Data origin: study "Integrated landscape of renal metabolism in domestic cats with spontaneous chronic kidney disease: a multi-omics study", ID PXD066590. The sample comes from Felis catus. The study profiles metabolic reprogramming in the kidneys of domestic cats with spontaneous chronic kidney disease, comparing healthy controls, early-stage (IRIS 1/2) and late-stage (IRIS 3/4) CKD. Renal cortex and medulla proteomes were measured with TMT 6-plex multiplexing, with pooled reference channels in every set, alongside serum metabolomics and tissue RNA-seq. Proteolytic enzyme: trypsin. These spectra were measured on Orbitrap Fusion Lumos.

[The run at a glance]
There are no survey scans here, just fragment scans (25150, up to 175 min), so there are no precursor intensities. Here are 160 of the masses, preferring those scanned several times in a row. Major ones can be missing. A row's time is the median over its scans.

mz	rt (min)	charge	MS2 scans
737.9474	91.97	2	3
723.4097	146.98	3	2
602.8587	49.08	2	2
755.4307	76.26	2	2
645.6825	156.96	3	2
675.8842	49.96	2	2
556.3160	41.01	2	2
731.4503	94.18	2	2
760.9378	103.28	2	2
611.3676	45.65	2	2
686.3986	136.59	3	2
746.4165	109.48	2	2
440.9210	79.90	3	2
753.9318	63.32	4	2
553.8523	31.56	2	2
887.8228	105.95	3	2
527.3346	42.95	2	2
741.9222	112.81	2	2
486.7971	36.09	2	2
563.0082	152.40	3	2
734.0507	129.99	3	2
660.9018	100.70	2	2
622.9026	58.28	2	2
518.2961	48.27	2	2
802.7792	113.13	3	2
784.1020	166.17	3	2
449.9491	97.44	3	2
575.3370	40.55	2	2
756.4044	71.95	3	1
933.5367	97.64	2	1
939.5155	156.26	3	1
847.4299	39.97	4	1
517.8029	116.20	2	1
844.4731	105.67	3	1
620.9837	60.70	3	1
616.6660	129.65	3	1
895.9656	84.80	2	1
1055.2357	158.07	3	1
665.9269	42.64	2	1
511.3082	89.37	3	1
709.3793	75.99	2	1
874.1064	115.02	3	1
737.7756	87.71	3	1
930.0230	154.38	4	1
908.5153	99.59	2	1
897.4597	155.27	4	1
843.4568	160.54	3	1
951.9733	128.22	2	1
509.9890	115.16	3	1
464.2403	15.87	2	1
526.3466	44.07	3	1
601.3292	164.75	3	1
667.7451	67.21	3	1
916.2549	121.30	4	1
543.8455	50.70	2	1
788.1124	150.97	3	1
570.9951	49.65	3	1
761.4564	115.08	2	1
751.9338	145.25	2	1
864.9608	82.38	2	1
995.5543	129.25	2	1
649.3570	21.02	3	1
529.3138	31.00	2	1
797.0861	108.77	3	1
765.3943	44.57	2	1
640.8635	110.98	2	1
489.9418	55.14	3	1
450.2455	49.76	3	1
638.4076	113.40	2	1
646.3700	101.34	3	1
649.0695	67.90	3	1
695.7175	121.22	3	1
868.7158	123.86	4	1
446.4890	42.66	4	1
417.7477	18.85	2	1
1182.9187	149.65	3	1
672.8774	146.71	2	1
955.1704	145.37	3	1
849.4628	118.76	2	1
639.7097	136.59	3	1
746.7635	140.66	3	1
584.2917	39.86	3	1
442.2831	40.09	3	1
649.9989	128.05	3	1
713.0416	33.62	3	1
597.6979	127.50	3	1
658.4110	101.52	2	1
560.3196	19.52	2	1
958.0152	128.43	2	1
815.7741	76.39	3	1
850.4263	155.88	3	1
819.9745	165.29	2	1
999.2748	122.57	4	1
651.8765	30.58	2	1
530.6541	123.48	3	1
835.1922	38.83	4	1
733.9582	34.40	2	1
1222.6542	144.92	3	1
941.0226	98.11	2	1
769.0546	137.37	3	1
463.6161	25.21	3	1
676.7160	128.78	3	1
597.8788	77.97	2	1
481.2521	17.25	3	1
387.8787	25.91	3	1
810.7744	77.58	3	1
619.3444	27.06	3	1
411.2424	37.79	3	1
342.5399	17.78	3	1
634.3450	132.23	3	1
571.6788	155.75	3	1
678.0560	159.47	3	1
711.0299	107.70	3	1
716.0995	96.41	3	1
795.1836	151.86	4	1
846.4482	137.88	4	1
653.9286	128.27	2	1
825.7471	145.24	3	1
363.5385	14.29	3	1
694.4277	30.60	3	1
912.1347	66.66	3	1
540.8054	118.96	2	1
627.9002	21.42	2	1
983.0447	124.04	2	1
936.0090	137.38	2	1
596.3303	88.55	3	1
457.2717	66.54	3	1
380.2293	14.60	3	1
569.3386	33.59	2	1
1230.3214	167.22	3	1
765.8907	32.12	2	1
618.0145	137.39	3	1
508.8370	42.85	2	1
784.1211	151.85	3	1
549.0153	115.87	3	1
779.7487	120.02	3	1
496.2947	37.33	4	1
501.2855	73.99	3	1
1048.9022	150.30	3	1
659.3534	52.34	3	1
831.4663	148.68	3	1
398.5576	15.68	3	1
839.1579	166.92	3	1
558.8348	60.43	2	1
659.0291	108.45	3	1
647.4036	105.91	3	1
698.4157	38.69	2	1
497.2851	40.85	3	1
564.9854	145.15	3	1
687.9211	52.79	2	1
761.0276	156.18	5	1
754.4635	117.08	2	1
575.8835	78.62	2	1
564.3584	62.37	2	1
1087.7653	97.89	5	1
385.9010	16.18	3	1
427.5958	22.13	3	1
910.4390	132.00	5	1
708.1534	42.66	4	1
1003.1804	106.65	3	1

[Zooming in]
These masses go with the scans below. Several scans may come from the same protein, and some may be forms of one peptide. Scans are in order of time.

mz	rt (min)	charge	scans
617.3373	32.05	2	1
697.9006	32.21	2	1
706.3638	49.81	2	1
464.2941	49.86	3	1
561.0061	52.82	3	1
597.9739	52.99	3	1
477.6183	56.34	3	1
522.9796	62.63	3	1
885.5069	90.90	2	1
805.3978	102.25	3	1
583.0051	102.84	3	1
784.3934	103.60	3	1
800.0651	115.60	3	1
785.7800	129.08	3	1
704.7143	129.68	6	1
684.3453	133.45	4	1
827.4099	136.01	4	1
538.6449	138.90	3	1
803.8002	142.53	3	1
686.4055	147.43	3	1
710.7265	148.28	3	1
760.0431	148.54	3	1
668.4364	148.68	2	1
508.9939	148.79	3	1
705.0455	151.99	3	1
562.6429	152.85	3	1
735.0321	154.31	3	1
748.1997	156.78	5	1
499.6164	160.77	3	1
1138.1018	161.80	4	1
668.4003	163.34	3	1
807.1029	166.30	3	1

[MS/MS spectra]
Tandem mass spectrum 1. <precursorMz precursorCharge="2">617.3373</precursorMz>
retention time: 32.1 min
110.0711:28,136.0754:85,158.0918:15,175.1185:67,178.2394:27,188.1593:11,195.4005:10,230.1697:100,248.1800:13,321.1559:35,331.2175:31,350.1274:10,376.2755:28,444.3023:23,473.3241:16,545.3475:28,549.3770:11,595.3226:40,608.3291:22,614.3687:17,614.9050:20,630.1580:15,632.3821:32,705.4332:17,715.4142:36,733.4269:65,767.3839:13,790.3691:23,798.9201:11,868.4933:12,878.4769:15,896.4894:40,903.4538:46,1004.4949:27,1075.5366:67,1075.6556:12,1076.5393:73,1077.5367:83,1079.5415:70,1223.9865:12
Leading candidate: [TMT6plex]-TITSTYYR
Est. probability: 0.99
Protein: RAB35, member RAS oncogene family (RAB35, A0ABI7ZWB6)
Labelled peaks: 175.12 -> y(1) | 790.37 -> y(6) | 903.45 -> y(7) | 331.22 -> b(1) | 444.30 -> b(2) | 545.35 -> b(3) | 632.38 -> b(4) | 733.43 -> b(5) | 896.49 -> b(6) | 158.09 -> y(1)-NH3 | 321.16 -> y(2)-NH3 | 614.37 -> b(4)-H2O | 715.41 -> b(5)-H2O | 878.48 -> b(6)-H2O | 705.43 -> a(5) | 868.49 -> a(6) | 608.33 -> prec-H2O(2+) | 136.08 -> immonium Y | 230.17 -> intact tag

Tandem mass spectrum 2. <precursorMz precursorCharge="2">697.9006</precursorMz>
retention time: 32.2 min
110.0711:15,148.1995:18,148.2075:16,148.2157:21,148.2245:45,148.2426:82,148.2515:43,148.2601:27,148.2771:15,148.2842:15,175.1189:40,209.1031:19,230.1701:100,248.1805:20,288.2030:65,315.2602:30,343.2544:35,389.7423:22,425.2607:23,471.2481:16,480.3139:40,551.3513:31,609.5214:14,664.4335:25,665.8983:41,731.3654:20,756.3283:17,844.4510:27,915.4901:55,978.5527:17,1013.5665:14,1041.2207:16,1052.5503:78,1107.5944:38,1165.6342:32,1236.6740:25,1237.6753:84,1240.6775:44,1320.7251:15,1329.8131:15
Leading candidate: [TMT6plex]-LHAINAEEIR
Est. probability: 0.99
Protein: Enoyl-CoA delta isomerase 2 (ECI2, A0ABI8A1W1)
Labelled peaks: 175.12 -> y(1) | 288.20 -> y(2) | 731.37 -> y(6) | 844.45 -> y(7) | 915.49 -> y(8) | 1052.55 -> y(9) | 343.25 -> b(1) | 480.31 -> b(2) | 551.35 -> b(3) | 664.43 -> b(4) | 389.74 -> b(5)(2+) | 425.26 -> b(6)(2+) | 978.55 -> b(7) | 1107.59 -> b(8) | 315.26 -> a(1) | 209.10 -> internal HA | 110.07 -> immonium H | 230.17 -> intact tag

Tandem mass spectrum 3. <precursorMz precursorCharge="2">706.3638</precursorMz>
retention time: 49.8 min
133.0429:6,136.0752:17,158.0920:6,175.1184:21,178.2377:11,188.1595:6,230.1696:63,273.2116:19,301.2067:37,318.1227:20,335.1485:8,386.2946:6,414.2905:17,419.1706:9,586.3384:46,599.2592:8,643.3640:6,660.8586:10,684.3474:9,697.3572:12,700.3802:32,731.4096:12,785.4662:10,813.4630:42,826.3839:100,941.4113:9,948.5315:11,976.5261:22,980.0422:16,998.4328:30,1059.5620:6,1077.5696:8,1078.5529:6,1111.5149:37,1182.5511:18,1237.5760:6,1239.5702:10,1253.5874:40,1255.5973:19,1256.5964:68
Leading candidate: [TMT6plex]-ALGDGGLYTC[Carbamidomethyl]R
Est. probability: 0.99
Protein: Ig-like domain-containing protein (A1BG, A0ABI8APP3)
Labelled peaks: 175.12 -> y(1) | 335.15 -> y(2) | 599.26 -> y(4) | 826.38 -> y(7) | 941.41 -> y(8) | 998.43 -> y(9) | 1111.51 -> y(10) | 301.21 -> b(1) | 414.29 -> b(2) | 586.34 -> b(4) | 643.36 -> b(5) | 700.38 -> b(6) | 813.46 -> b(7) | 976.53 -> b(8) | 1077.57 -> b(9) | 158.09 -> y(1)-NH3 | 318.12 -> y(2)-NH3 | 419.17 -> y(3)-NH3 | 1059.56 -> b(9)-H2O | 273.21 -> a(1) | 386.29 -> a(2) | 785.47 -> a(7) | 948.53 -> a(8) | 697.36 -> prec-H2O(2+) | 133.04 -> immonium C(cam) | 136.08 -> immonium Y | 230.17 -> intact tag

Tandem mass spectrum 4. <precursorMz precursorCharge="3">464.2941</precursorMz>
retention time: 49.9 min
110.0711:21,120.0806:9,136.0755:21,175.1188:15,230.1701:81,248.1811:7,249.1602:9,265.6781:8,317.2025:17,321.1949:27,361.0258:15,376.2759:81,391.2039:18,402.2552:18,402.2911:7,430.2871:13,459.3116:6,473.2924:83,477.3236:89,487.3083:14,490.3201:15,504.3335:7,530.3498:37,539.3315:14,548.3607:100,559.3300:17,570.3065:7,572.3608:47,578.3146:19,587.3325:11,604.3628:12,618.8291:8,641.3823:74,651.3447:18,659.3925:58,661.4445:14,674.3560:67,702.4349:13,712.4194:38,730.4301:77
Leading candidate: [TMT6plex]-TAAVSAIATK[TMT6plex]
Est. probability: 0.99
Protein: Ketimine reductase mu-crystallin (CRYM, A0ABI7YTM2)
Labelled peaks: 376.28 -> y(1) | 477.32 -> y(2) | 548.36 -> y(3) | 661.44 -> y(4) | 402.26 -> b(2) | 473.29 -> b(3) | 572.36 -> b(4) | 659.39 -> b(5) | 730.43 -> b(6) | 459.31 -> y(2)-H2O | 530.35 -> y(3)-H2O | 265.68 -> y(3)-H2O(2+) | 641.38 -> b(5)-H2O | 712.42 -> b(6)-H2O | 702.43 -> a(6) | 230.17 -> intact tag

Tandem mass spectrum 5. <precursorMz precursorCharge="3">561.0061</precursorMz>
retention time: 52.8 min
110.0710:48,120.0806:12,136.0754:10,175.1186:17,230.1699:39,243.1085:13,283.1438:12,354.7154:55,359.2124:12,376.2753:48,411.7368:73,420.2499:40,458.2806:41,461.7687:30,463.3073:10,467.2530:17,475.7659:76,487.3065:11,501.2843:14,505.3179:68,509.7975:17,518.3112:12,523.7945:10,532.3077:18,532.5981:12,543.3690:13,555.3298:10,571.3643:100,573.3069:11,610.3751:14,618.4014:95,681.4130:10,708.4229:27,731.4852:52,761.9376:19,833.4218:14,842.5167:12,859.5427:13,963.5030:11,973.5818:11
Leading candidate: [TMT6plex]-EVIHNQLLEK[TMT6plex]
Est. probability: 0.99
Protein: Prefoldin subunit 1 (PFDN1, A0ABI7ZXC6)
Labelled peaks: 376.28 -> y(1) | 505.32 -> y(2) | 618.40 -> y(3) | 731.49 -> y(4) | 859.54 -> y(5) | 973.58 -> y(6) | 359.21 -> b(1) | 458.28 -> b(2) | 571.36 -> b(3) | 708.42 -> b(4) | 354.72 -> b(4)(2+) | 411.74 -> b(5)(2+) | 475.77 -> b(6)(2+) | 532.31 -> b(7)(2+) | 487.31 -> y(2)-H2O | 842.52 -> y(5)-NH3 | 467.25 -> b(6)-NH3(2+) | 523.79 -> b(7)-NH3(2+) | 543.37 -> a(3) | 555.33 -> prec-NH3(3+) | 243.11 -> internal NQ | 110.07 -> immonium H | 230.17 -> intact tag

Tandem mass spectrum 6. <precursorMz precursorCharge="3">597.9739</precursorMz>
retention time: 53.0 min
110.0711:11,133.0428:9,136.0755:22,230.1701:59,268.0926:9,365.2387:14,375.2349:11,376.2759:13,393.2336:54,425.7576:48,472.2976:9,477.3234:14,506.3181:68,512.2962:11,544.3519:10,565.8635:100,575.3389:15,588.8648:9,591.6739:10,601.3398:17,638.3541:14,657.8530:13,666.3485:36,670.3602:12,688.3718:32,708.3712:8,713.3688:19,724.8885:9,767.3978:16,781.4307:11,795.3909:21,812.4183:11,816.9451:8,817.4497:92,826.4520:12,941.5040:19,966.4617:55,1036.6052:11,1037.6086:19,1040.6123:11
Leading candidate: [TMT6plex]-LEESYDLNSHLSR
Est. probability: 0.99
Protein: Serpin domain-containing protein (SERPINB1, A0ABI7ZJH1)
Labelled peaks: 375.23 -> y(3) | 512.30 -> y(4) | 713.37 -> y(6) | 826.45 -> y(7) | 472.30 -> b(2) | 601.34 -> b(3) | 688.37 -> b(4) | 966.46 -> b(6) | 670.36 -> b(4)-H2O | 110.07 -> immonium H | 136.08 -> immonium Y | 230.17 -> intact tag

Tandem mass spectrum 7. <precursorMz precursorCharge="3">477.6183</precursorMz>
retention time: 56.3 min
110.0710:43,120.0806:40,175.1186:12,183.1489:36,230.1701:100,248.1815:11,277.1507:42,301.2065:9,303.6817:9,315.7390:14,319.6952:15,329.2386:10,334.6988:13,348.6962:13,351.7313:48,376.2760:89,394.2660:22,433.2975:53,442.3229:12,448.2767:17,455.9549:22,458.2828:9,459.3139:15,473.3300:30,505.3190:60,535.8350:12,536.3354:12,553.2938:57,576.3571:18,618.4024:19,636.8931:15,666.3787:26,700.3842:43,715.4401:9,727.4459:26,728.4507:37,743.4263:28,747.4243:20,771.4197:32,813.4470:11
Leading candidate: [TMT6plex]-HADIFLEK[TMT6plex]
Est. probability: 0.80
Protein: Inositol 1,4,5-trisphosphate receptor (ITPR2, A0ABI7Z502), if the peptide is right
Labelled peaks: 376.28 -> y(1) | 505.32 -> y(2) | 618.40 -> y(3) | 553.29 -> b(3) | 277.15 -> b(3)(2+) | 666.38 -> b(4) | 813.45 -> b(5) | 110.07 -> immonium H | 120.08 -> immonium F | 230.17 -> intact tag

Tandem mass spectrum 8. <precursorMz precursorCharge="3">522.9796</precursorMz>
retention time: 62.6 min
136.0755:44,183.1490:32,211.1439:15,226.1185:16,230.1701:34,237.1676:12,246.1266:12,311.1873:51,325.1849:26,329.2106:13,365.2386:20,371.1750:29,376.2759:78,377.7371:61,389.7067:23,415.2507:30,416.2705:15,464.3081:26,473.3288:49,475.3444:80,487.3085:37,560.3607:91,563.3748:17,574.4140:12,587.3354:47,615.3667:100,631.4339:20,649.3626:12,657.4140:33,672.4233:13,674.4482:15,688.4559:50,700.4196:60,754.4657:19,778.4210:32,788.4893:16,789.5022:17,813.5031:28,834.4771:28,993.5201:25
Leading candidate: [TMT6plex]-SVAQYTGGVVK[TMT6plex]
Est. probability: 0.99
Protein: Alpha-MPP (PMPCA, A0ABI8A4T2)
Labelled peaks: 376.28 -> y(1) | 475.34 -> y(2) | 574.41 -> y(3) | 631.43 -> y(4) | 688.46 -> y(5) | 789.50 -> y(6) | 416.27 -> b(2) | 487.31 -> b(3) | 615.37 -> b(4) | 993.52 -> b(8) | 136.08 -> immonium Y | 230.17 -> intact tag
Probably mixed in: [TMT6plex]-QTGAILPPSPK[TMT6plex]/3 at m/z 522.99, with 473.33 -> y(2) | 560.36 -> y(3) | 587.34 -> b(4) | 657.41 -> y(4) | 700.42 -> b(5) | 754.47 -> y(5) | 813.50 -> b(6)

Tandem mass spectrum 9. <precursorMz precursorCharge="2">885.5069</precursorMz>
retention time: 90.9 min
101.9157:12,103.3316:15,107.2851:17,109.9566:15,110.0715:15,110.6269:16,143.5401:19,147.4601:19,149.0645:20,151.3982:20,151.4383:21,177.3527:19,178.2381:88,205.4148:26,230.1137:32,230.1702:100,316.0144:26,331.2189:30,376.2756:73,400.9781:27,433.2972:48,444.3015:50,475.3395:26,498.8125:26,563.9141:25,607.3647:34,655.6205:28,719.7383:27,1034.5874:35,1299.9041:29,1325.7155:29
Leading candidate: unassigned

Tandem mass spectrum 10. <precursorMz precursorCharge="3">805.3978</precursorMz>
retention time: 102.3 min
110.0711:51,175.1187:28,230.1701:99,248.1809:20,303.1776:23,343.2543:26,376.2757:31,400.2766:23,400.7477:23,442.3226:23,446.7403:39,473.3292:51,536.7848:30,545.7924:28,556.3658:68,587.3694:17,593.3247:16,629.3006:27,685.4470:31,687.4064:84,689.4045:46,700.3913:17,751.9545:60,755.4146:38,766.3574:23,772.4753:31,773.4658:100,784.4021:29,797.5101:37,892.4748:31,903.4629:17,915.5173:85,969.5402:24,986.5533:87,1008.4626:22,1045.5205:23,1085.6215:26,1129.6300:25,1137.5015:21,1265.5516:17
Leading candidate: [TMT6plex]-LVNMLDAVQENQHNM[Oxidation]EQR
Est. probability: 0.99
Protein: Caveolae associated protein 2 (CAVIN2, A0ABI7XUL2)
Labelled peaks: 175.12 -> y(1) | 303.18 -> y(2) | 343.25 -> b(1) | 442.32 -> b(2) | 556.37 -> b(3) | 687.41 -> b(4) | 915.52 -> b(6) | 986.55 -> b(7) | 1085.62 -> b(8) | 629.30 -> y(5)-CH4SO | 766.36 -> y(6)-CH4SO | 1008.46 -> y(8)-CH4SO | 1137.50 -> y(9)-CH4SO | 110.07 -> immonium H | 230.17 -> intact tag

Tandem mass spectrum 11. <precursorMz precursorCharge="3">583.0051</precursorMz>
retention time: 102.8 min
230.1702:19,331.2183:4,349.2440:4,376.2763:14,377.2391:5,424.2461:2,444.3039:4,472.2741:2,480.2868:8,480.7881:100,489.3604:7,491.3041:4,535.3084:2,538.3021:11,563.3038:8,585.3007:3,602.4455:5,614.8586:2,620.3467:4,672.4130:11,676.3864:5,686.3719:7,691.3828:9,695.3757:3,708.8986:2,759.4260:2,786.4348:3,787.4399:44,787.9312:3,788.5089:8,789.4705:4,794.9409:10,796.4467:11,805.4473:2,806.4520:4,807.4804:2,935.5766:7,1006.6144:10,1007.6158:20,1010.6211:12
Leading candidate: [TMT6plex]-TILDDLRAEDK[TMT6plex]
Est. probability: 0.99
Protein: Inter-alpha-trypsin inhibitor heavy chain 2 (ITIH2, A0ABI7Y5K4)
Labelled peaks: 376.28 -> y(1) | 491.30 -> y(2) | 620.35 -> y(3) | 691.38 -> y(4) | 424.25 -> y(5)(2+) | 480.79 -> y(6)(2+) | 538.30 -> y(7)(2+) | 708.90 -> y(10)(2+) | 331.22 -> b(1) | 444.30 -> b(2) | 672.41 -> b(4) | 787.44 -> b(5) | 686.37 -> b(10)(2+) | 472.27 -> y(6)-NH3(2+) | 230.17 -> intact tag

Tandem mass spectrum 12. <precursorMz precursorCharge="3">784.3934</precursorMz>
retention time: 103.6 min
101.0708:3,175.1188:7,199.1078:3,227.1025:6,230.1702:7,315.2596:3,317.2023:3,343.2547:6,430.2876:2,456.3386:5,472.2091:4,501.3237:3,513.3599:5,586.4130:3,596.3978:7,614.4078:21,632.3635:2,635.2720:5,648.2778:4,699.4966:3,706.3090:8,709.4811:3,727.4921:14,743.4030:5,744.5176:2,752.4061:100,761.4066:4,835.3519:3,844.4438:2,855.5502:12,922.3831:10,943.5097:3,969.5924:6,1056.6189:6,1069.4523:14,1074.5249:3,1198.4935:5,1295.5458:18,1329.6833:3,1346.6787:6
Leading candidate: [TMT6plex]-IIGTLQNSPEFSEAYHC[Carbamidomethyl]R
Est. probability: 0.99
Protein: Neprilysin (MME, A0ABI7WS94)
Labelled peaks: 175.12 -> y(1) | 472.21 -> y(3) | 635.27 -> y(4) | 706.31 -> y(5) | 835.35 -> y(6) | 922.38 -> y(7) | 1069.45 -> y(8) | 1198.49 -> y(9) | 1295.55 -> y(10) | 648.28 -> y(10)(2+) | 343.25 -> b(1) | 456.34 -> b(2) | 513.36 -> b(3) | 614.41 -> b(4) | 727.49 -> b(5) | 855.55 -> b(6) | 969.59 -> b(7) | 1056.62 -> b(8) | 596.40 -> b(4)-H2O | 709.48 -> b(5)-H2O | 315.26 -> a(1) | 586.41 -> a(4) | 699.50 -> a(5) | 199.11 -> internal PE-CO | 227.10 -> internal PE | 101.07 -> immonium Q | 230.17 -> intact tag

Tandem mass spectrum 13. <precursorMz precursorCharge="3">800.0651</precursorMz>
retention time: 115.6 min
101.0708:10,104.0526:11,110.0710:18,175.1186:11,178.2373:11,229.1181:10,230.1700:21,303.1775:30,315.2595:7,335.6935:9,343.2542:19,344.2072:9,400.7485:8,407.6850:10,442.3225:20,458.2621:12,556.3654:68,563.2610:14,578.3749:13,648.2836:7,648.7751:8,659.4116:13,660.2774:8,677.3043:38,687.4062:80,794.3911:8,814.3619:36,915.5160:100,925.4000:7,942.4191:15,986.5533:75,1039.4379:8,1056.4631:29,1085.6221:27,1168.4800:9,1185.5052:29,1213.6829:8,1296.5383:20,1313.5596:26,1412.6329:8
Against scan 10, this peptide measures about 16.00 Da lighter. Recurring here: that scan's b(2), b(3), b(4), b(6), b(7), b(8), y(1) and y(2).
Leading candidate: [TMT6plex]-LVNMLDAVQENQHNMEQR
Est. probability: 0.99
Protein: Caveolae associated protein 2 (CAVIN2, A0ABI7XUL2)
Labelled peaks: 175.12 -> y(1) | 303.18 -> y(2) | 563.26 -> y(4) | 677.30 -> y(5) | 814.36 -> y(6) | 407.69 -> y(6)(2+) | 942.42 -> y(7) | 1056.46 -> y(8) | 1185.51 -> y(9) | 1313.56 -> y(10) | 1412.63 -> y(11) | 343.25 -> b(1) | 442.32 -> b(2) | 556.37 -> b(3) | 687.41 -> b(4) | 915.52 -> b(6) | 986.55 -> b(7) | 1085.62 -> b(8) | 1213.68 -> b(9) | 660.28 -> y(5)-NH3 | 925.40 -> y(7)-NH3 | 1039.44 -> y(8)-NH3 | 1168.48 -> y(9)-NH3 | 1296.54 -> y(10)-NH3 | 648.28 -> y(10)-H2O(2+) | 648.78 -> y(10)-NH3(2+) | 315.26 -> a(1) | 659.41 -> a(4) | 794.39 -> prec-NH3(3+) | 229.12 -> internal LD | 101.07 -> immonium Q | 104.05 -> immonium M | 110.07 -> immonium H | 230.17 -> intact tag

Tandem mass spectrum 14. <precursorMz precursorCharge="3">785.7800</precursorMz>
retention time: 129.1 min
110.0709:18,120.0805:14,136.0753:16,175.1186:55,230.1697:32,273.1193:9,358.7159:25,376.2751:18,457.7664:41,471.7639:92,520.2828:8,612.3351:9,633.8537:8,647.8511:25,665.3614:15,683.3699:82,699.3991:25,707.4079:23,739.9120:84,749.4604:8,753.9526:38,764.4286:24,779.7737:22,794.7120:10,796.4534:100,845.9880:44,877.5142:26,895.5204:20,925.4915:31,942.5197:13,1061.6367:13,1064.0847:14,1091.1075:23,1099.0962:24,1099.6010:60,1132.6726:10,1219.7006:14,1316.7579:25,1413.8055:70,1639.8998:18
Leading candidate: [TMT6plex]-GVSSRPEPPSAAILVVYLDR
Est. probability: 0.99
Protein: Extended synaptotagmin 1 (ESYT1, A0ABI7ZPZ3)
Labelled peaks: 175.12 -> y(1) | 665.36 -> y(5) | 764.43 -> y(6) | 877.51 -> y(7) | 1061.64 -> y(9) | 1132.67 -> y(10) | 1219.70 -> y(11) | 1316.76 -> y(12) | 1413.81 -> y(13) | 707.41 -> y(13)(2+) | 1639.90 -> y(15) | 358.72 -> b(5)(2+) | 942.52 -> b(7) | 471.76 -> b(7)(2+) | 612.34 -> b(10)(2+) | 647.85 -> b(11)(2+) | 683.37 -> b(12)(2+) | 739.91 -> b(13)(2+) | 796.45 -> b(14)(2+) | 845.99 -> b(15)(2+) | 895.52 -> b(16)(2+) | 1091.11 -> b(19)(2+) | 273.12 -> y(2)-NH3 | 699.40 -> b(5)-NH3 | 925.49 -> b(7)-NH3 | 779.77 -> prec-H2O(3+) | 136.08 -> immonium Y | 230.17 -> intact tag

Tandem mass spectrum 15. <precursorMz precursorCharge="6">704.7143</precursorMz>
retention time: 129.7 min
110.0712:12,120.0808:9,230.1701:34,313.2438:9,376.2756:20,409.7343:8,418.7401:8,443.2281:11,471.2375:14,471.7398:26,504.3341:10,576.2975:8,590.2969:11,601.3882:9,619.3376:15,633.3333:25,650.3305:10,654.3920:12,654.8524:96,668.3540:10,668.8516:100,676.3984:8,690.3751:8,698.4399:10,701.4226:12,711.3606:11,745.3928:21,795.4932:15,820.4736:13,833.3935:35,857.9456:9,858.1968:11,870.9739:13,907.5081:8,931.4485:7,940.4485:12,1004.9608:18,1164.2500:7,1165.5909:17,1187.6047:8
Leading candidate: [Acetyl]-TEK[TMT6plex]DPEAHLEEDVDELDSK[TMT6plex]LNYK[TMT6plex]PPPQK[TMT6plex]
Est. probability: 0.90
Protein: Rho GDP dissociation inhibitor beta (ARHGDIB, A0ABI7ZW65)
Labelled peaks: 376.28 -> y(1) | 504.33 -> y(2) | 601.39 -> y(3) | 698.44 -> y(4) | 795.49 -> y(5) | 701.42 -> y(12)(3+) | 820.47 -> y(15)(3+) | 745.39 -> b(4) | 590.30 -> b(8)(2+) | 711.36 -> b(10)(2+) | 833.39 -> b(12)(2+) | 940.45 -> b(14)(2+) | 1004.96 -> b(15)(2+) | 110.07 -> immonium H | 230.17 -> intact tag

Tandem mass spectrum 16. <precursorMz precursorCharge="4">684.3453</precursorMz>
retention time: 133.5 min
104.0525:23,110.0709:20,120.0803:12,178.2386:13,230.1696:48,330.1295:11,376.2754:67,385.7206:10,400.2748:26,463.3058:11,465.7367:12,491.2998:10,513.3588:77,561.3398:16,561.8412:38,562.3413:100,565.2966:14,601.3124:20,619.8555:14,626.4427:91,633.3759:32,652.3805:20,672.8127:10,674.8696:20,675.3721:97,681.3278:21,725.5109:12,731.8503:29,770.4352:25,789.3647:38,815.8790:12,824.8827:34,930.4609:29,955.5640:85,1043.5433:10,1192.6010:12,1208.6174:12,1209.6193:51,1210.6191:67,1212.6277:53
Leading candidate: [TMT6plex]-VAILVDDMADTC[Carbamidomethyl]GTIC[Carbamidomethyl]HAADK[TMT6plex]
Est. probability: 0.99
Protein: ribose-phosphate diphosphokinase (PRPS2, A0ABI7VWH9)
Labelled peaks: 376.28 -> y(1) | 491.30 -> y(2) | 562.34 -> y(3) | 633.38 -> y(4) | 770.44 -> y(5) | 385.72 -> y(5)(2+) | 930.46 -> y(6) | 465.74 -> y(6)(2+) | 1043.54 -> y(7) | 601.31 -> y(9)(2+) | 681.33 -> y(10)(2+) | 731.85 -> y(11)(2+) | 789.36 -> y(12)(2+) | 824.88 -> y(13)(2+) | 400.27 -> b(2) | 513.36 -> b(3) | 626.44 -> b(4) | 725.51 -> b(5) | 955.56 -> b(7) | 672.81 -> y(10)-NH3(2+) | 815.88 -> y(13)-H2O(2+) | 330.13 -> internal VDD | 104.05 -> immonium M | 110.07 -> immonium H | 230.17 -> intact tag

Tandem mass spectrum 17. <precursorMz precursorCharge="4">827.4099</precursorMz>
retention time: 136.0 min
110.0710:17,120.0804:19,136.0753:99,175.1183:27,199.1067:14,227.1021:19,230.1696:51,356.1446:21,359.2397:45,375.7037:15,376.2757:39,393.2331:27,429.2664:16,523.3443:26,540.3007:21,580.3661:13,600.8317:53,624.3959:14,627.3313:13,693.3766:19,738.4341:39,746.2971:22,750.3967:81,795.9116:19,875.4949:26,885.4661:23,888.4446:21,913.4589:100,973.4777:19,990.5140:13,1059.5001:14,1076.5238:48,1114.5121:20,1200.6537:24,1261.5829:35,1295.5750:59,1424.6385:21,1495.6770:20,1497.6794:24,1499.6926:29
Leading candidate: [TMT6plex]-QATYGYYLGNPEEFQDPLDHNTFK[TMT6plex] as its M+1 isotope
Est. probability: 0.98
Protein: EF-hand domain-containing protein (RCN1, A0ABI7XJI8)
Labelled peaks: 376.28 -> y(1) | 523.34 -> y(2) | 624.40 -> y(3) | 738.43 -> y(4) | 875.49 -> y(5) | 990.51 -> y(6) | 1200.65 -> y(8) | 600.83 -> y(8)(2+) | 795.91 -> y(11)(2+) | 973.48 -> y(14)(2+) | 429.27 -> b(2) | 693.38 -> b(4) | 750.40 -> b(5) | 913.46 -> b(6) | 1076.52 -> b(7) | 1059.50 -> b(7)-NH3 | 885.47 -> a(6) | 199.11 -> internal PE-CO | 227.10 -> internal PE | 356.14 -> internal PEE | 746.30 -> internal PEEFQD | 110.07 -> immonium H | 120.08 -> immonium F | 136.08 -> immonium Y | 230.17 -> intact tag

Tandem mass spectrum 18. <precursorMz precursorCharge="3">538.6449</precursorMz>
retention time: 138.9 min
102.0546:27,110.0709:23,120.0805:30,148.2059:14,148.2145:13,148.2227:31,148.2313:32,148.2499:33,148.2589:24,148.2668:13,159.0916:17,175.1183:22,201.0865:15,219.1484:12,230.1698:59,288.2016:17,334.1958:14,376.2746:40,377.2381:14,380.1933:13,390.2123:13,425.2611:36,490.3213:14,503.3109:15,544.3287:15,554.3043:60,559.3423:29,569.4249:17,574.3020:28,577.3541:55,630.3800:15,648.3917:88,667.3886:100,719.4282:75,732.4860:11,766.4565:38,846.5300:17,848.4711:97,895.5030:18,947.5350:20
Leading candidate: [TMT6plex]-FLSAAEVLEHLR
Est. probability: 0.99
Protein: Ketimine reductase mu-crystallin (CRYM, A0ABI7YTM2)
Labelled peaks: 175.12 -> y(1) | 288.20 -> y(2) | 425.26 -> y(3) | 554.30 -> y(4) | 667.39 -> y(5) | 334.20 -> y(5)(2+) | 766.46 -> y(6) | 895.50 -> y(7) | 377.24 -> b(1) | 490.32 -> b(2) | 577.35 -> b(3) | 648.39 -> b(4) | 719.43 -> b(5) | 848.47 -> b(6) | 947.54 -> b(7) | 559.34 -> b(3)-H2O | 630.38 -> b(4)-H2O | 201.09 -> internal AE | 380.19 -> internal LEH | 102.05 -> immonium E | 110.07 -> immonium H | 120.08 -> immonium F | 230.17 -> intact tag

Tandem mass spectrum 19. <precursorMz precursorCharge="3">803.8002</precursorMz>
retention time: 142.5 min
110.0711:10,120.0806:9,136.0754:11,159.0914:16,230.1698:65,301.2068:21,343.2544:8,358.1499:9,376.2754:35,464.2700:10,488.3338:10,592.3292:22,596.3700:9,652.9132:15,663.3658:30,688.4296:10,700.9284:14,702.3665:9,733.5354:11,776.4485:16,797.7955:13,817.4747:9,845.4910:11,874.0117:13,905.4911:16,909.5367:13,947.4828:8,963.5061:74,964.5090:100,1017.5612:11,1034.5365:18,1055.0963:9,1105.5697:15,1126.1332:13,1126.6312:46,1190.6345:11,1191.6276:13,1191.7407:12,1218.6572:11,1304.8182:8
Leading candidate: [TMT6plex]-AYQALEEALSEEIK[TMT6plex]K[TMT6plex]
Est. probability: 0.99
Protein: guanylate kinase (GUK1, A0ABI7ZRL9)
Labelled peaks: 376.28 -> y(1) | 733.54 -> y(2) | 488.33 -> y(4)(2+) | 1191.74 -> y(6) | 596.37 -> y(6)(2+) | 1304.82 -> y(7) | 652.91 -> y(7)(2+) | 688.43 -> y(8)(2+) | 817.47 -> y(10)(2+) | 874.01 -> y(11)(2+) | 909.54 -> y(12)(2+) | 1055.10 -> y(14)(2+) | 301.21 -> b(1) | 464.27 -> b(2) | 592.33 -> b(3) | 663.37 -> b(4) | 776.45 -> b(5) | 905.49 -> b(6) | 1034.54 -> b(7) | 1105.57 -> b(8) | 1218.66 -> b(9) | 1017.56 -> b(14)(2+) | 797.80 -> prec-H2O(3+) | 136.08 -> immonium Y | 230.17 -> intact tag

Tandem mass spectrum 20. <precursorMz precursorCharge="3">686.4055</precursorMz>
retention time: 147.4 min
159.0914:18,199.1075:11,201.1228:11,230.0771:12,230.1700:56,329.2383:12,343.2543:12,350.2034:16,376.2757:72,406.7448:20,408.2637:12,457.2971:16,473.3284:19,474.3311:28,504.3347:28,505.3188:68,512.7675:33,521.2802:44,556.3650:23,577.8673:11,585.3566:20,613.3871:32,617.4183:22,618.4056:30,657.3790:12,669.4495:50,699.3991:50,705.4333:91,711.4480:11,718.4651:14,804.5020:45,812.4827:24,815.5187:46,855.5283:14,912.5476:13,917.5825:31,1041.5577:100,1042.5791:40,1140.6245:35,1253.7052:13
Leading candidate: [TMT6plex]-LNQNLNDVLVSLEK[TMT6plex]
Est. probability: 0.99
Protein: Bridging integrator 1 (BIN1, A0ABI7YY02)
Labelled peaks: 376.28 -> y(1) | 505.32 -> y(2) | 618.41 -> y(3) | 705.43 -> y(4) | 804.50 -> y(5) | 917.58 -> y(6) | 343.25 -> b(1) | 457.30 -> b(2) | 585.36 -> b(3) | 699.40 -> b(4) | 812.48 -> b(5) | 1041.56 -> b(7) | 1140.62 -> b(8) | 1253.71 -> b(9) | 201.12 -> internal SL | 230.08 -> internal ND | 230.17 -> intact tag

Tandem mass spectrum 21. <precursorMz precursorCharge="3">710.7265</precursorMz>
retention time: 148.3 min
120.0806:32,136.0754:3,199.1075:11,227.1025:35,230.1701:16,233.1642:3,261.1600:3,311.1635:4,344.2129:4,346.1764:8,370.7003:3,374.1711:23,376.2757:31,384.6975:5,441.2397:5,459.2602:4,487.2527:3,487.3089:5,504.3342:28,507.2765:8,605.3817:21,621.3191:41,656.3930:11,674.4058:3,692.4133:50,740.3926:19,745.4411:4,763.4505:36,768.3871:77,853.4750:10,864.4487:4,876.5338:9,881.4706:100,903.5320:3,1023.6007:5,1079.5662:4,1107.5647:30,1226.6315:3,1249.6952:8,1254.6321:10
Leading candidate: [TMT6plex]-NYNFLPEFLASTQK[TMT6plex]
Est. probability: 0.99
Protein: Serpin domain-containing protein (SERPINB1, A0ABI7ZJH1)
Labelled peaks: 376.28 -> y(1) | 504.33 -> y(2) | 605.38 -> y(3) | 692.41 -> y(4) | 763.45 -> y(5) | 876.53 -> y(6) | 1023.60 -> y(7) | 1249.70 -> y(9) | 344.21 -> b(1) | 507.28 -> b(2) | 621.32 -> b(3) | 768.39 -> b(4) | 881.47 -> b(5) | 1107.56 -> b(7) | 1254.63 -> b(8) | 487.31 -> y(2)-NH3 | 674.41 -> y(4)-H2O | 745.44 -> y(5)-H2O | 864.45 -> b(5)-NH3 | 740.39 -> a(4) | 853.48 -> a(5) | 1079.57 -> a(7) | 1226.63 -> a(8) | 199.11 -> internal PE-CO | 227.10 -> internal PE | 233.16 -> internal FL-CO | 261.16 -> internal FL | 374.17 -> internal PEF | 487.25 -> internal FLPE | 120.08 -> immonium F | 136.08 -> immonium Y | 230.17 -> intact tag

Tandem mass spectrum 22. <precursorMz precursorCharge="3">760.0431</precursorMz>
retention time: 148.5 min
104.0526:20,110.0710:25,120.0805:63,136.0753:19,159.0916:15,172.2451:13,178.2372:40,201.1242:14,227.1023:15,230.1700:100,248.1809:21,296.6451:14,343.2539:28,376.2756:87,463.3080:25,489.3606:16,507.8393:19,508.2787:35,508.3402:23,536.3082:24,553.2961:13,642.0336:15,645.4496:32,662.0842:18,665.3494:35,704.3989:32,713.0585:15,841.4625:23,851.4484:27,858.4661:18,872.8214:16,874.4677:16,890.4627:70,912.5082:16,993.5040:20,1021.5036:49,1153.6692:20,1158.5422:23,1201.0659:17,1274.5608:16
Leading candidate: [TMT6plex]-FMPVEGMVFC[Carbamidomethyl]SVEC[Carbamidomethyl]K[TMT6plex]
Est. probability: 0.99
Protein: Testin (TES, A0M8S5)
Labelled peaks: 376.28 -> y(1) | 536.31 -> y(2) | 665.35 -> y(3) | 851.45 -> y(5) | 1158.54 -> y(7) | 508.28 -> b(2) | 704.40 -> b(4) | 890.46 -> b(6) | 1021.50 -> b(7) | 993.50 -> a(7) | 104.05 -> immonium M | 120.08 -> immonium F | 230.17 -> intact tag

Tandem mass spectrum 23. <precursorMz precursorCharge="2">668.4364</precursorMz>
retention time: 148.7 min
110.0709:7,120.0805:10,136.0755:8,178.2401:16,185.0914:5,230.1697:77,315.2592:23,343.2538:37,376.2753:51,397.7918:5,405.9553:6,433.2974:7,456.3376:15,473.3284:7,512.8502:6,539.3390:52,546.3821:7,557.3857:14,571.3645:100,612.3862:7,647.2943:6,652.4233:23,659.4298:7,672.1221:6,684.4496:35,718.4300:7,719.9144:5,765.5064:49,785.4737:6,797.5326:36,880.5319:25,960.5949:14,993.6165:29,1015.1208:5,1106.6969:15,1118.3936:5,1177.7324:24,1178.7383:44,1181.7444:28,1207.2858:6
Leading candidate: [TMT6plex]-LLDLLYK[TMT6plex]
Est. probability: 0.99
Protein: Adenosine deaminase (ADA, A0ABI7YI20)
Labelled peaks: 376.28 -> y(1) | 539.34 -> y(2) | 652.42 -> y(3) | 765.51 -> y(4) | 880.53 -> y(5) | 993.62 -> y(6) | 343.25 -> b(1) | 456.34 -> b(2) | 571.36 -> b(3) | 684.45 -> b(4) | 797.53 -> b(5) | 960.59 -> b(6) | 315.26 -> a(1) | 659.43 -> prec-H2O(2+) | 136.08 -> immonium Y | 230.17 -> intact tag

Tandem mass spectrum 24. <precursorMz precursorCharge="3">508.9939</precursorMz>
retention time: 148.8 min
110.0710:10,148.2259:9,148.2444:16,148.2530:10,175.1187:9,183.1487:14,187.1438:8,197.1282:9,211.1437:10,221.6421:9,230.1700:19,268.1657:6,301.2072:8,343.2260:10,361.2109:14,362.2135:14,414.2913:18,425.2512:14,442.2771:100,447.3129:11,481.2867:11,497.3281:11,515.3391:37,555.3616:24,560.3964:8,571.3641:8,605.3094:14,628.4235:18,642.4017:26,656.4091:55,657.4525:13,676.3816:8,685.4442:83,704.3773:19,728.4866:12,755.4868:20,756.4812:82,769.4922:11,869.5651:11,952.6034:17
Leading candidate: [TMT6plex]-ALTLGALTLPLGR
Est. probability: 0.99
Protein: Extended synaptotagmin 1 (ESYT1, A0ABI7ZPZ3)
Labelled peaks: 175.12 -> y(1) | 442.28 -> y(4) | 221.64 -> y(4)(2+) | 555.36 -> y(5) | 656.41 -> y(6) | 769.49 -> y(7) | 301.21 -> b(1) | 414.29 -> b(2) | 515.34 -> b(3) | 628.42 -> b(4) | 685.44 -> b(5) | 756.48 -> b(6) | 869.57 -> b(7) | 425.25 -> y(4)-NH3 | 497.33 -> b(3)-H2O | 952.60 -> b(8)-H2O | 657.45 -> a(5) | 728.49 -> a(6) | 183.15 -> internal LP-CO | 211.14 -> internal LP | 268.17 -> internal PLG | 230.17 -> intact tag

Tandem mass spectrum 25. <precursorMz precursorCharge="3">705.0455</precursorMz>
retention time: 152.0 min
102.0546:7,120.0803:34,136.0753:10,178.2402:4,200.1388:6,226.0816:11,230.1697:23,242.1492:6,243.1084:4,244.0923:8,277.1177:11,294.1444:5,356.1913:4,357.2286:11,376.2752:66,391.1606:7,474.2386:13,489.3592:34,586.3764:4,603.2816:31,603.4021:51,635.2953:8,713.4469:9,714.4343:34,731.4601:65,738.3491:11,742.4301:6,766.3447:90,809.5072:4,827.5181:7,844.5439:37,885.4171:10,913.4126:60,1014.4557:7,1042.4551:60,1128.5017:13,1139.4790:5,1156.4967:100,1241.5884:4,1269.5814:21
Leading candidate: [TMT6plex]-EDEYFENIIQNLK[TMT6plex]
Est. probability: 0.99
Protein: Neprilysin (MME, A0ABI7WS94)
Labelled peaks: 376.28 -> y(1) | 489.36 -> y(2) | 603.40 -> y(3) | 731.46 -> y(4) | 844.54 -> y(5) | 474.24 -> b(2) | 603.28 -> b(3) | 766.34 -> b(4) | 913.41 -> b(5) | 1042.46 -> b(6) | 1156.50 -> b(7) | 1269.58 -> b(8) | 586.38 -> y(3)-NH3 | 713.45 -> y(4)-H2O | 714.43 -> y(4)-NH3 | 827.52 -> y(5)-NH3 | 1139.48 -> b(7)-NH3 | 738.35 -> a(4) | 885.42 -> a(5) | 1014.46 -> a(6) | 1128.50 -> a(7) | 1241.59 -> a(8) | 226.08 -> internal EN-H2O | 242.15 -> internal IQ | 243.11 -> internal QN | 244.09 -> internal EN | 277.12 -> internal FE | 356.19 -> internal IQN | 391.16 -> internal FEN | 102.05 -> immonium E | 120.08 -> immonium F | 136.08 -> immonium Y | 230.17 -> intact tag

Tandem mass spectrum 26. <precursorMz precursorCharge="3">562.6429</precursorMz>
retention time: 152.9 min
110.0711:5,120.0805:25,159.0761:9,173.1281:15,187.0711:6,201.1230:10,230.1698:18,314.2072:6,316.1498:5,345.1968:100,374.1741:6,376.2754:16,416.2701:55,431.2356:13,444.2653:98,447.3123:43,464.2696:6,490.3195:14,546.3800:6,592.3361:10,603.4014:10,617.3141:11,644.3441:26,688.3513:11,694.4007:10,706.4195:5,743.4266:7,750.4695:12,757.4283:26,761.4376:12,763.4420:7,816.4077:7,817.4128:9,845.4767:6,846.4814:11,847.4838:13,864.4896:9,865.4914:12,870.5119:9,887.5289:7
Leading candidate: [TMT6plex]-DLGELLQAWGAGAR
Est. probability: 0.99
Protein: Coiled-coil domain-containing protein 22 (CCDC22, A0ABI7W8B4)
Labelled peaks: 431.24 -> y(5) | 617.31 -> y(6) | 688.35 -> y(7) | 816.41 -> y(8) | 345.20 -> b(1) | 644.34 -> b(4) | 757.43 -> b(5) | 870.51 -> b(6) | 230.17 -> intact tag

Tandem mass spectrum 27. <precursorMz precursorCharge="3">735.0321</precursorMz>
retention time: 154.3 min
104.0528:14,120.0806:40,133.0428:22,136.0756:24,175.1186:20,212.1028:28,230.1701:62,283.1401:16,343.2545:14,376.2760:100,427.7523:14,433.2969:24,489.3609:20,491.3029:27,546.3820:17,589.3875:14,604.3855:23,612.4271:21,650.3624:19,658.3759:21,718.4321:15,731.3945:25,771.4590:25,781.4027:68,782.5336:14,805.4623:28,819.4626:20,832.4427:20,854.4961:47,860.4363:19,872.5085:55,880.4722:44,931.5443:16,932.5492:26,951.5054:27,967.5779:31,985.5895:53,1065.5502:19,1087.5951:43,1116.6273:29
Leading candidate: [TMT6plex]-W[Oxidation]LSDEC[Carbamidomethyl]TNAVMNFLTR as its M+1 isotope
Est. probability: 0.30
Competing matches: [TMT6plex]-WLSDEC[Carbamidomethyl]TNAVM[Oxidation]NFLTR as its M+1 isotope, 0.25
Positional isomers that this scan does not fully resolve.
Protein: Enoyl-CoA delta isomerase 2 (ECI2, A0ABI8A1W1), if the peptide is right
Labelled peaks, assuming the first: 175.12 -> y(1) | 650.36 -> y(5) | 781.40 -> y(6) | 880.47 -> y(7) | 951.51 -> y(8) | 1065.55 -> y(9) | 104.05 -> immonium M | 120.08 -> immonium F | 133.04 -> immonium C(cam) | 230.17 -> intact tag

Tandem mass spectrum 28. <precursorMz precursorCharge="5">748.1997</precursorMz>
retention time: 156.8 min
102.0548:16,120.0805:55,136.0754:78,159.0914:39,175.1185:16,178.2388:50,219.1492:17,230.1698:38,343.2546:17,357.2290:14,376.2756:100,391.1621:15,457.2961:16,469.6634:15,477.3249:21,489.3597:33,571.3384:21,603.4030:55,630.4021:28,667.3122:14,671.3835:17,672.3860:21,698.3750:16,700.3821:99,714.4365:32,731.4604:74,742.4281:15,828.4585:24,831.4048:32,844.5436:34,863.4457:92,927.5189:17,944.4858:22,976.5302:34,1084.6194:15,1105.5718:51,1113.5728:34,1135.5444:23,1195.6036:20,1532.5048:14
Leading candidate: [TMT6plex]-LNNEYLELNYK[TMT6plex]EDEYFENIIQNLK[TMT6plex] as its M+1 isotope
Est. probability: 0.95
Protein: Neprilysin (MME, A0ABI7WS94)
Labelled peaks: 376.28 -> y(1) | 489.36 -> y(2) | 603.40 -> y(3) | 731.46 -> y(4) | 844.54 -> y(5) | 343.25 -> b(1) | 457.30 -> b(2) | 571.34 -> b(3) | 700.38 -> b(4) | 863.45 -> b(5) | 976.53 -> b(6) | 1105.57 -> b(7) | 1113.57 -> b(14)(2+) | 714.44 -> y(4)-NH3 | 672.39 -> a(4) | 391.16 -> internal FEN | 102.05 -> immonium E | 120.08 -> immonium F | 136.08 -> immonium Y | 230.17 -> intact tag

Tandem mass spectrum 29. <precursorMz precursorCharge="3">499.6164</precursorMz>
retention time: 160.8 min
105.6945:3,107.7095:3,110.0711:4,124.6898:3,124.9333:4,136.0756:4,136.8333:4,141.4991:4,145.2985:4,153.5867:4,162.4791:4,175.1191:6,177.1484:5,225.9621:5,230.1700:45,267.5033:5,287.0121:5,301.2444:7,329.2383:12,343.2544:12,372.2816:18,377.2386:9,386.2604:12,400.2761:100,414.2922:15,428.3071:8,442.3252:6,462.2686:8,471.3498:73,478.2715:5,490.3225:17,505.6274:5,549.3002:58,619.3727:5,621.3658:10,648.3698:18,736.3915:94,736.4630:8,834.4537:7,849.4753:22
Leading candidate: [TMT6plex]-FIMDLVSSLSR
Est. probability: 0.99
Protein: Neprilysin (MME, A0ABI7WS94)
Labelled peaks: 175.12 -> y(1) | 462.27 -> y(4) | 549.30 -> y(5) | 648.37 -> y(6) | 377.24 -> b(1) | 490.32 -> b(2) | 621.37 -> b(3) | 736.39 -> b(4) | 849.48 -> b(5) | 230.17 -> intact tag

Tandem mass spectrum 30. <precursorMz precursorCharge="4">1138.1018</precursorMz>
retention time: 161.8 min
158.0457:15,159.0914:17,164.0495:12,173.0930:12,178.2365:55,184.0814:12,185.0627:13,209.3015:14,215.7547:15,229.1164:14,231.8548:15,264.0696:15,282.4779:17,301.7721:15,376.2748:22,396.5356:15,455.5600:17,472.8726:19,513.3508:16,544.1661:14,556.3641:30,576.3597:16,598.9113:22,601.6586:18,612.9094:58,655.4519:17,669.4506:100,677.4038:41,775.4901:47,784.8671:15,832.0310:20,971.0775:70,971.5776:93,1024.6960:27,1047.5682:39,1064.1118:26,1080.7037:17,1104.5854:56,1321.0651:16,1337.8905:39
Leading candidate: [TMT6plex]-GGK[TMT6plex]PLLSLLPDIYDWPVATENWEQTYGPSWTAEK[TMT6plex]
Est. probability: 0.90
Protein: Neprilysin (MME, A0ABI7WS94)
Labelled peaks: 376.27 -> y(1) | 576.36 -> y(3) | 677.40 -> y(4) | 1047.57 -> y(7) | 1104.59 -> y(8) | 1024.70 -> b(6) | 556.36 -> b(7)(2+) | 612.91 -> b(8)(2+) | 1337.89 -> b(9) | 669.45 -> b(9)(2+) | 775.49 -> b(11)(2+) | 832.03 -> b(12)(2+) | 971.08 -> b(14)(2+) | 1064.11 -> b(15)(2+) | 173.09 -> internal AT | 229.12 -> internal DI | 159.09 -> immonium W | 971.58 -> b(14)(2+)+i

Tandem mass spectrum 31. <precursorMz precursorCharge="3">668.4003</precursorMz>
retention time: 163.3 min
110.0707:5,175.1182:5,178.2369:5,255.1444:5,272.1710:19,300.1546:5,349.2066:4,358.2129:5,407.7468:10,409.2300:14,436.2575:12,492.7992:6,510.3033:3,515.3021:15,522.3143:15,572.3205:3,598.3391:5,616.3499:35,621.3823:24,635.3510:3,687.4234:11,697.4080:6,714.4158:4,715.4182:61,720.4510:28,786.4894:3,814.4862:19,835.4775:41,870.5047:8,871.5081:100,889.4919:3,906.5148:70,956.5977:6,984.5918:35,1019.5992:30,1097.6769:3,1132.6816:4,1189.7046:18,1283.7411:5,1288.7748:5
Leading candidate: [TMT6plex]-GLDTVVGLLADVVLHPR
Est. probability: 0.99
Protein: Alpha-MPP (PMPCA, A0ABI8A4T2)
Labelled peaks: 175.12 -> y(1) | 272.17 -> y(2) | 409.23 -> y(3) | 522.31 -> y(4) | 621.38 -> y(5) | 720.45 -> y(6) | 835.48 -> y(7) | 906.51 -> y(8) | 1019.60 -> y(9) | 510.30 -> y(9)(2+) | 1132.68 -> y(10) | 1189.70 -> y(11) | 1288.77 -> y(12) | 515.30 -> b(3) | 616.35 -> b(4) | 715.42 -> b(5) | 814.49 -> b(6) | 871.51 -> b(7) | 984.59 -> b(8) | 1097.68 -> b(9) | 1283.74 -> b(11) | 255.14 -> y(2)-NH3 | 889.49 -> y(8)-NH3 | 598.34 -> b(4)-H2O | 697.41 -> b(5)-H2O | 687.42 -> a(5) | 786.49 -> a(6) | 956.60 -> a(8) | 300.15 -> internal LAD | 110.07 -> immonium H

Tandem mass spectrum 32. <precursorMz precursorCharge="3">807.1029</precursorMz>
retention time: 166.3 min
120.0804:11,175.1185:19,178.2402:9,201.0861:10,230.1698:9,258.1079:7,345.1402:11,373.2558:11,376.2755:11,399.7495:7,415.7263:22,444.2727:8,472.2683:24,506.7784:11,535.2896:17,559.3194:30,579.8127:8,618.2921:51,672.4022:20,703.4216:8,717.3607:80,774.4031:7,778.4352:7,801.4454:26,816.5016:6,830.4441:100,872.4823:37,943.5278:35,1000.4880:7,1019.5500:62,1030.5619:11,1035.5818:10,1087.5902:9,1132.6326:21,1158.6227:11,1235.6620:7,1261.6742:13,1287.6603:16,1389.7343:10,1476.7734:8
Leading candidate: [TMT6plex]-ESGDVLLSGAEIFAELGEVVR
Est. probability: 0.99
Protein: Ketimine reductase mu-crystallin (CRYM, A0ABI7YTM2)
Labelled peaks: 175.12 -> y(1) | 373.26 -> y(3) | 559.32 -> y(5) | 672.40 -> y(6) | 801.45 -> y(7) | 872.48 -> y(8) | 1019.55 -> y(9) | 1132.63 -> y(10) | 1261.67 -> y(11) | 1389.73 -> y(13) | 1476.77 -> y(14) | 618.29 -> b(4) | 717.36 -> b(5) | 830.44 -> b(6) | 943.53 -> b(7) | 1030.56 -> b(8) | 1087.59 -> b(9) | 1158.62 -> b(10) | 1287.66 -> b(11) | 201.09 -> internal AE | 258.11 -> internal GAE | 345.14 -> internal SGAE | 120.08 -> immonium F | 230.17 -> intact tag

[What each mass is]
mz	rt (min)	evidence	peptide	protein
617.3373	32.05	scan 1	[TMT6plex]-TITSTYYR	RAB35
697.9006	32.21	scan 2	[TMT6plex]-LHAINAEEIR	ECI2
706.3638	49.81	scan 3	[TMT6plex]-ALGDGGLYTC[Carbamidomethyl]R	A1BG
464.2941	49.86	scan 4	[TMT6plex]-TAAVSAIATK[TMT6plex]	CRYM
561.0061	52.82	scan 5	[TMT6plex]-EVIHNQLLEK[TMT6plex]	PFDN1
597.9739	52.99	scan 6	[TMT6plex]-LEESYDLNSHLSR	SERPINB1
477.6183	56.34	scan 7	[TMT6plex]-HADIFLEK[TMT6plex] (uncertain)	ITPR2, if the peptide is right
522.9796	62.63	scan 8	[TMT6plex]-SVAQYTGGVVK[TMT6plex]	PMPCA
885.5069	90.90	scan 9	unknown	-
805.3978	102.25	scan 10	[TMT6plex]-LVNMLDAVQENQHNM[Oxidation]EQR	CAVIN2
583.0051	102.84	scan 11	[TMT6plex]-TILDDLRAEDK[TMT6plex]	ITIH2
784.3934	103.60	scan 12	[TMT6plex]-IIGTLQNSPEFSEAYHC[Carbamidomethyl]R	MME
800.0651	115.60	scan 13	[TMT6plex]-LVNMLDAVQENQHNMEQR	CAVIN2
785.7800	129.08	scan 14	[TMT6plex]-GVSSRPEPPSAAILVVYLDR	ESYT1
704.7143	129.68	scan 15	[Acetyl]-TEK[TMT6plex]DPEAHLEEDVDELDSK[TMT6plex]LNYK[TMT6plex]PPPQK[TMT6plex]	ARHGDIB
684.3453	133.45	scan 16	[TMT6plex]-VAILVDDMADTC[Carbamidomethyl]GTIC[Carbamidomethyl]HAADK[TMT6plex]	PRPS2
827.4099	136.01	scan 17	[TMT6plex]-QATYGYYLGNPEEFQDPLDHNTFK[TMT6plex] as its M+1 isotope	RCN1
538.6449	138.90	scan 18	[TMT6plex]-FLSAAEVLEHLR	CRYM
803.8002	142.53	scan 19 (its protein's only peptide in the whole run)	[TMT6plex]-AYQALEEALSEEIK[TMT6plex]K[TMT6plex]	GUK1 (rests on one peptide)
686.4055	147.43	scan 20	[TMT6plex]-LNQNLNDVLVSLEK[TMT6plex]	BIN1
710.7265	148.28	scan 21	[TMT6plex]-NYNFLPEFLASTQK[TMT6plex]	SERPINB1
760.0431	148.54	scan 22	[TMT6plex]-FMPVEGMVFC[Carbamidomethyl]SVEC[Carbamidomethyl]K[TMT6plex]	TES
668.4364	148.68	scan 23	[TMT6plex]-LLDLLYK[TMT6plex]	ADA
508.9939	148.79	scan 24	[TMT6plex]-ALTLGALTLPLGR	ESYT1
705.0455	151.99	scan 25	[TMT6plex]-EDEYFENIIQNLK[TMT6plex]	MME
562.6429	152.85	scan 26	[TMT6plex]-DLGELLQAWGAGAR	CCDC22
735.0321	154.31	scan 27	[TMT6plex]-W[Oxidation]LSDEC[Carbamidomethyl]TNAVMNFLTR as its M+1 isotope (only a guess)	ECI2, if the peptide is right
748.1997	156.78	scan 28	[TMT6plex]-LNNEYLELNYK[TMT6plex]EDEYFENIIQNLK[TMT6plex] as its M+1 isotope	MME
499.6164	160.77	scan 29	[TMT6plex]-FIMDLVSSLSR	MME
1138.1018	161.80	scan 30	[TMT6plex]-GGK[TMT6plex]PLLSLLPDIYDWPVATENWEQTYGPSWTAEK[TMT6plex]	MME
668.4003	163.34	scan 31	[TMT6plex]-GLDTVVGLLADVVLHPR	PMPCA
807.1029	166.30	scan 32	[TMT6plex]-ESGDVLLSGAEIFAELGEVVR	CRYM

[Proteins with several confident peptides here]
- Scans 4, 18 and 32: 3 peptides of Ketimine reductase mu-crystallin (CRYM, A0ABI7YTM2). These scans cover residues 7-18, 120-129 and 257-277 of its 314 residues.
- Scans 6 and 21: 2 peptides of Serpin domain-containing protein (SERPINB1, A0ABI7ZJH1). These scans cover residues 173-186 and 354-366 of its 469 residues.
- Scans 8 and 31: 2 peptides of Alpha-MPP (PMPCA, A0ABI8A4T2). These scans cover residues 161-177 and 291-301 of its 527 residues.
- Scans 12, 25, 28, 29 and 30: 5 peptides of Neprilysin (MME, A0ABI7WS94). These scans cover residues 152-185, 374-384, 492-515 and 718-735 of its 749 residues.
- Scans 14 and 24: 2 peptides of Extended synaptotagmin 1 (ESYT1, A0ABI7ZPZ3). These scans cover residues 467-486 and 551-563 of its 1100 residues.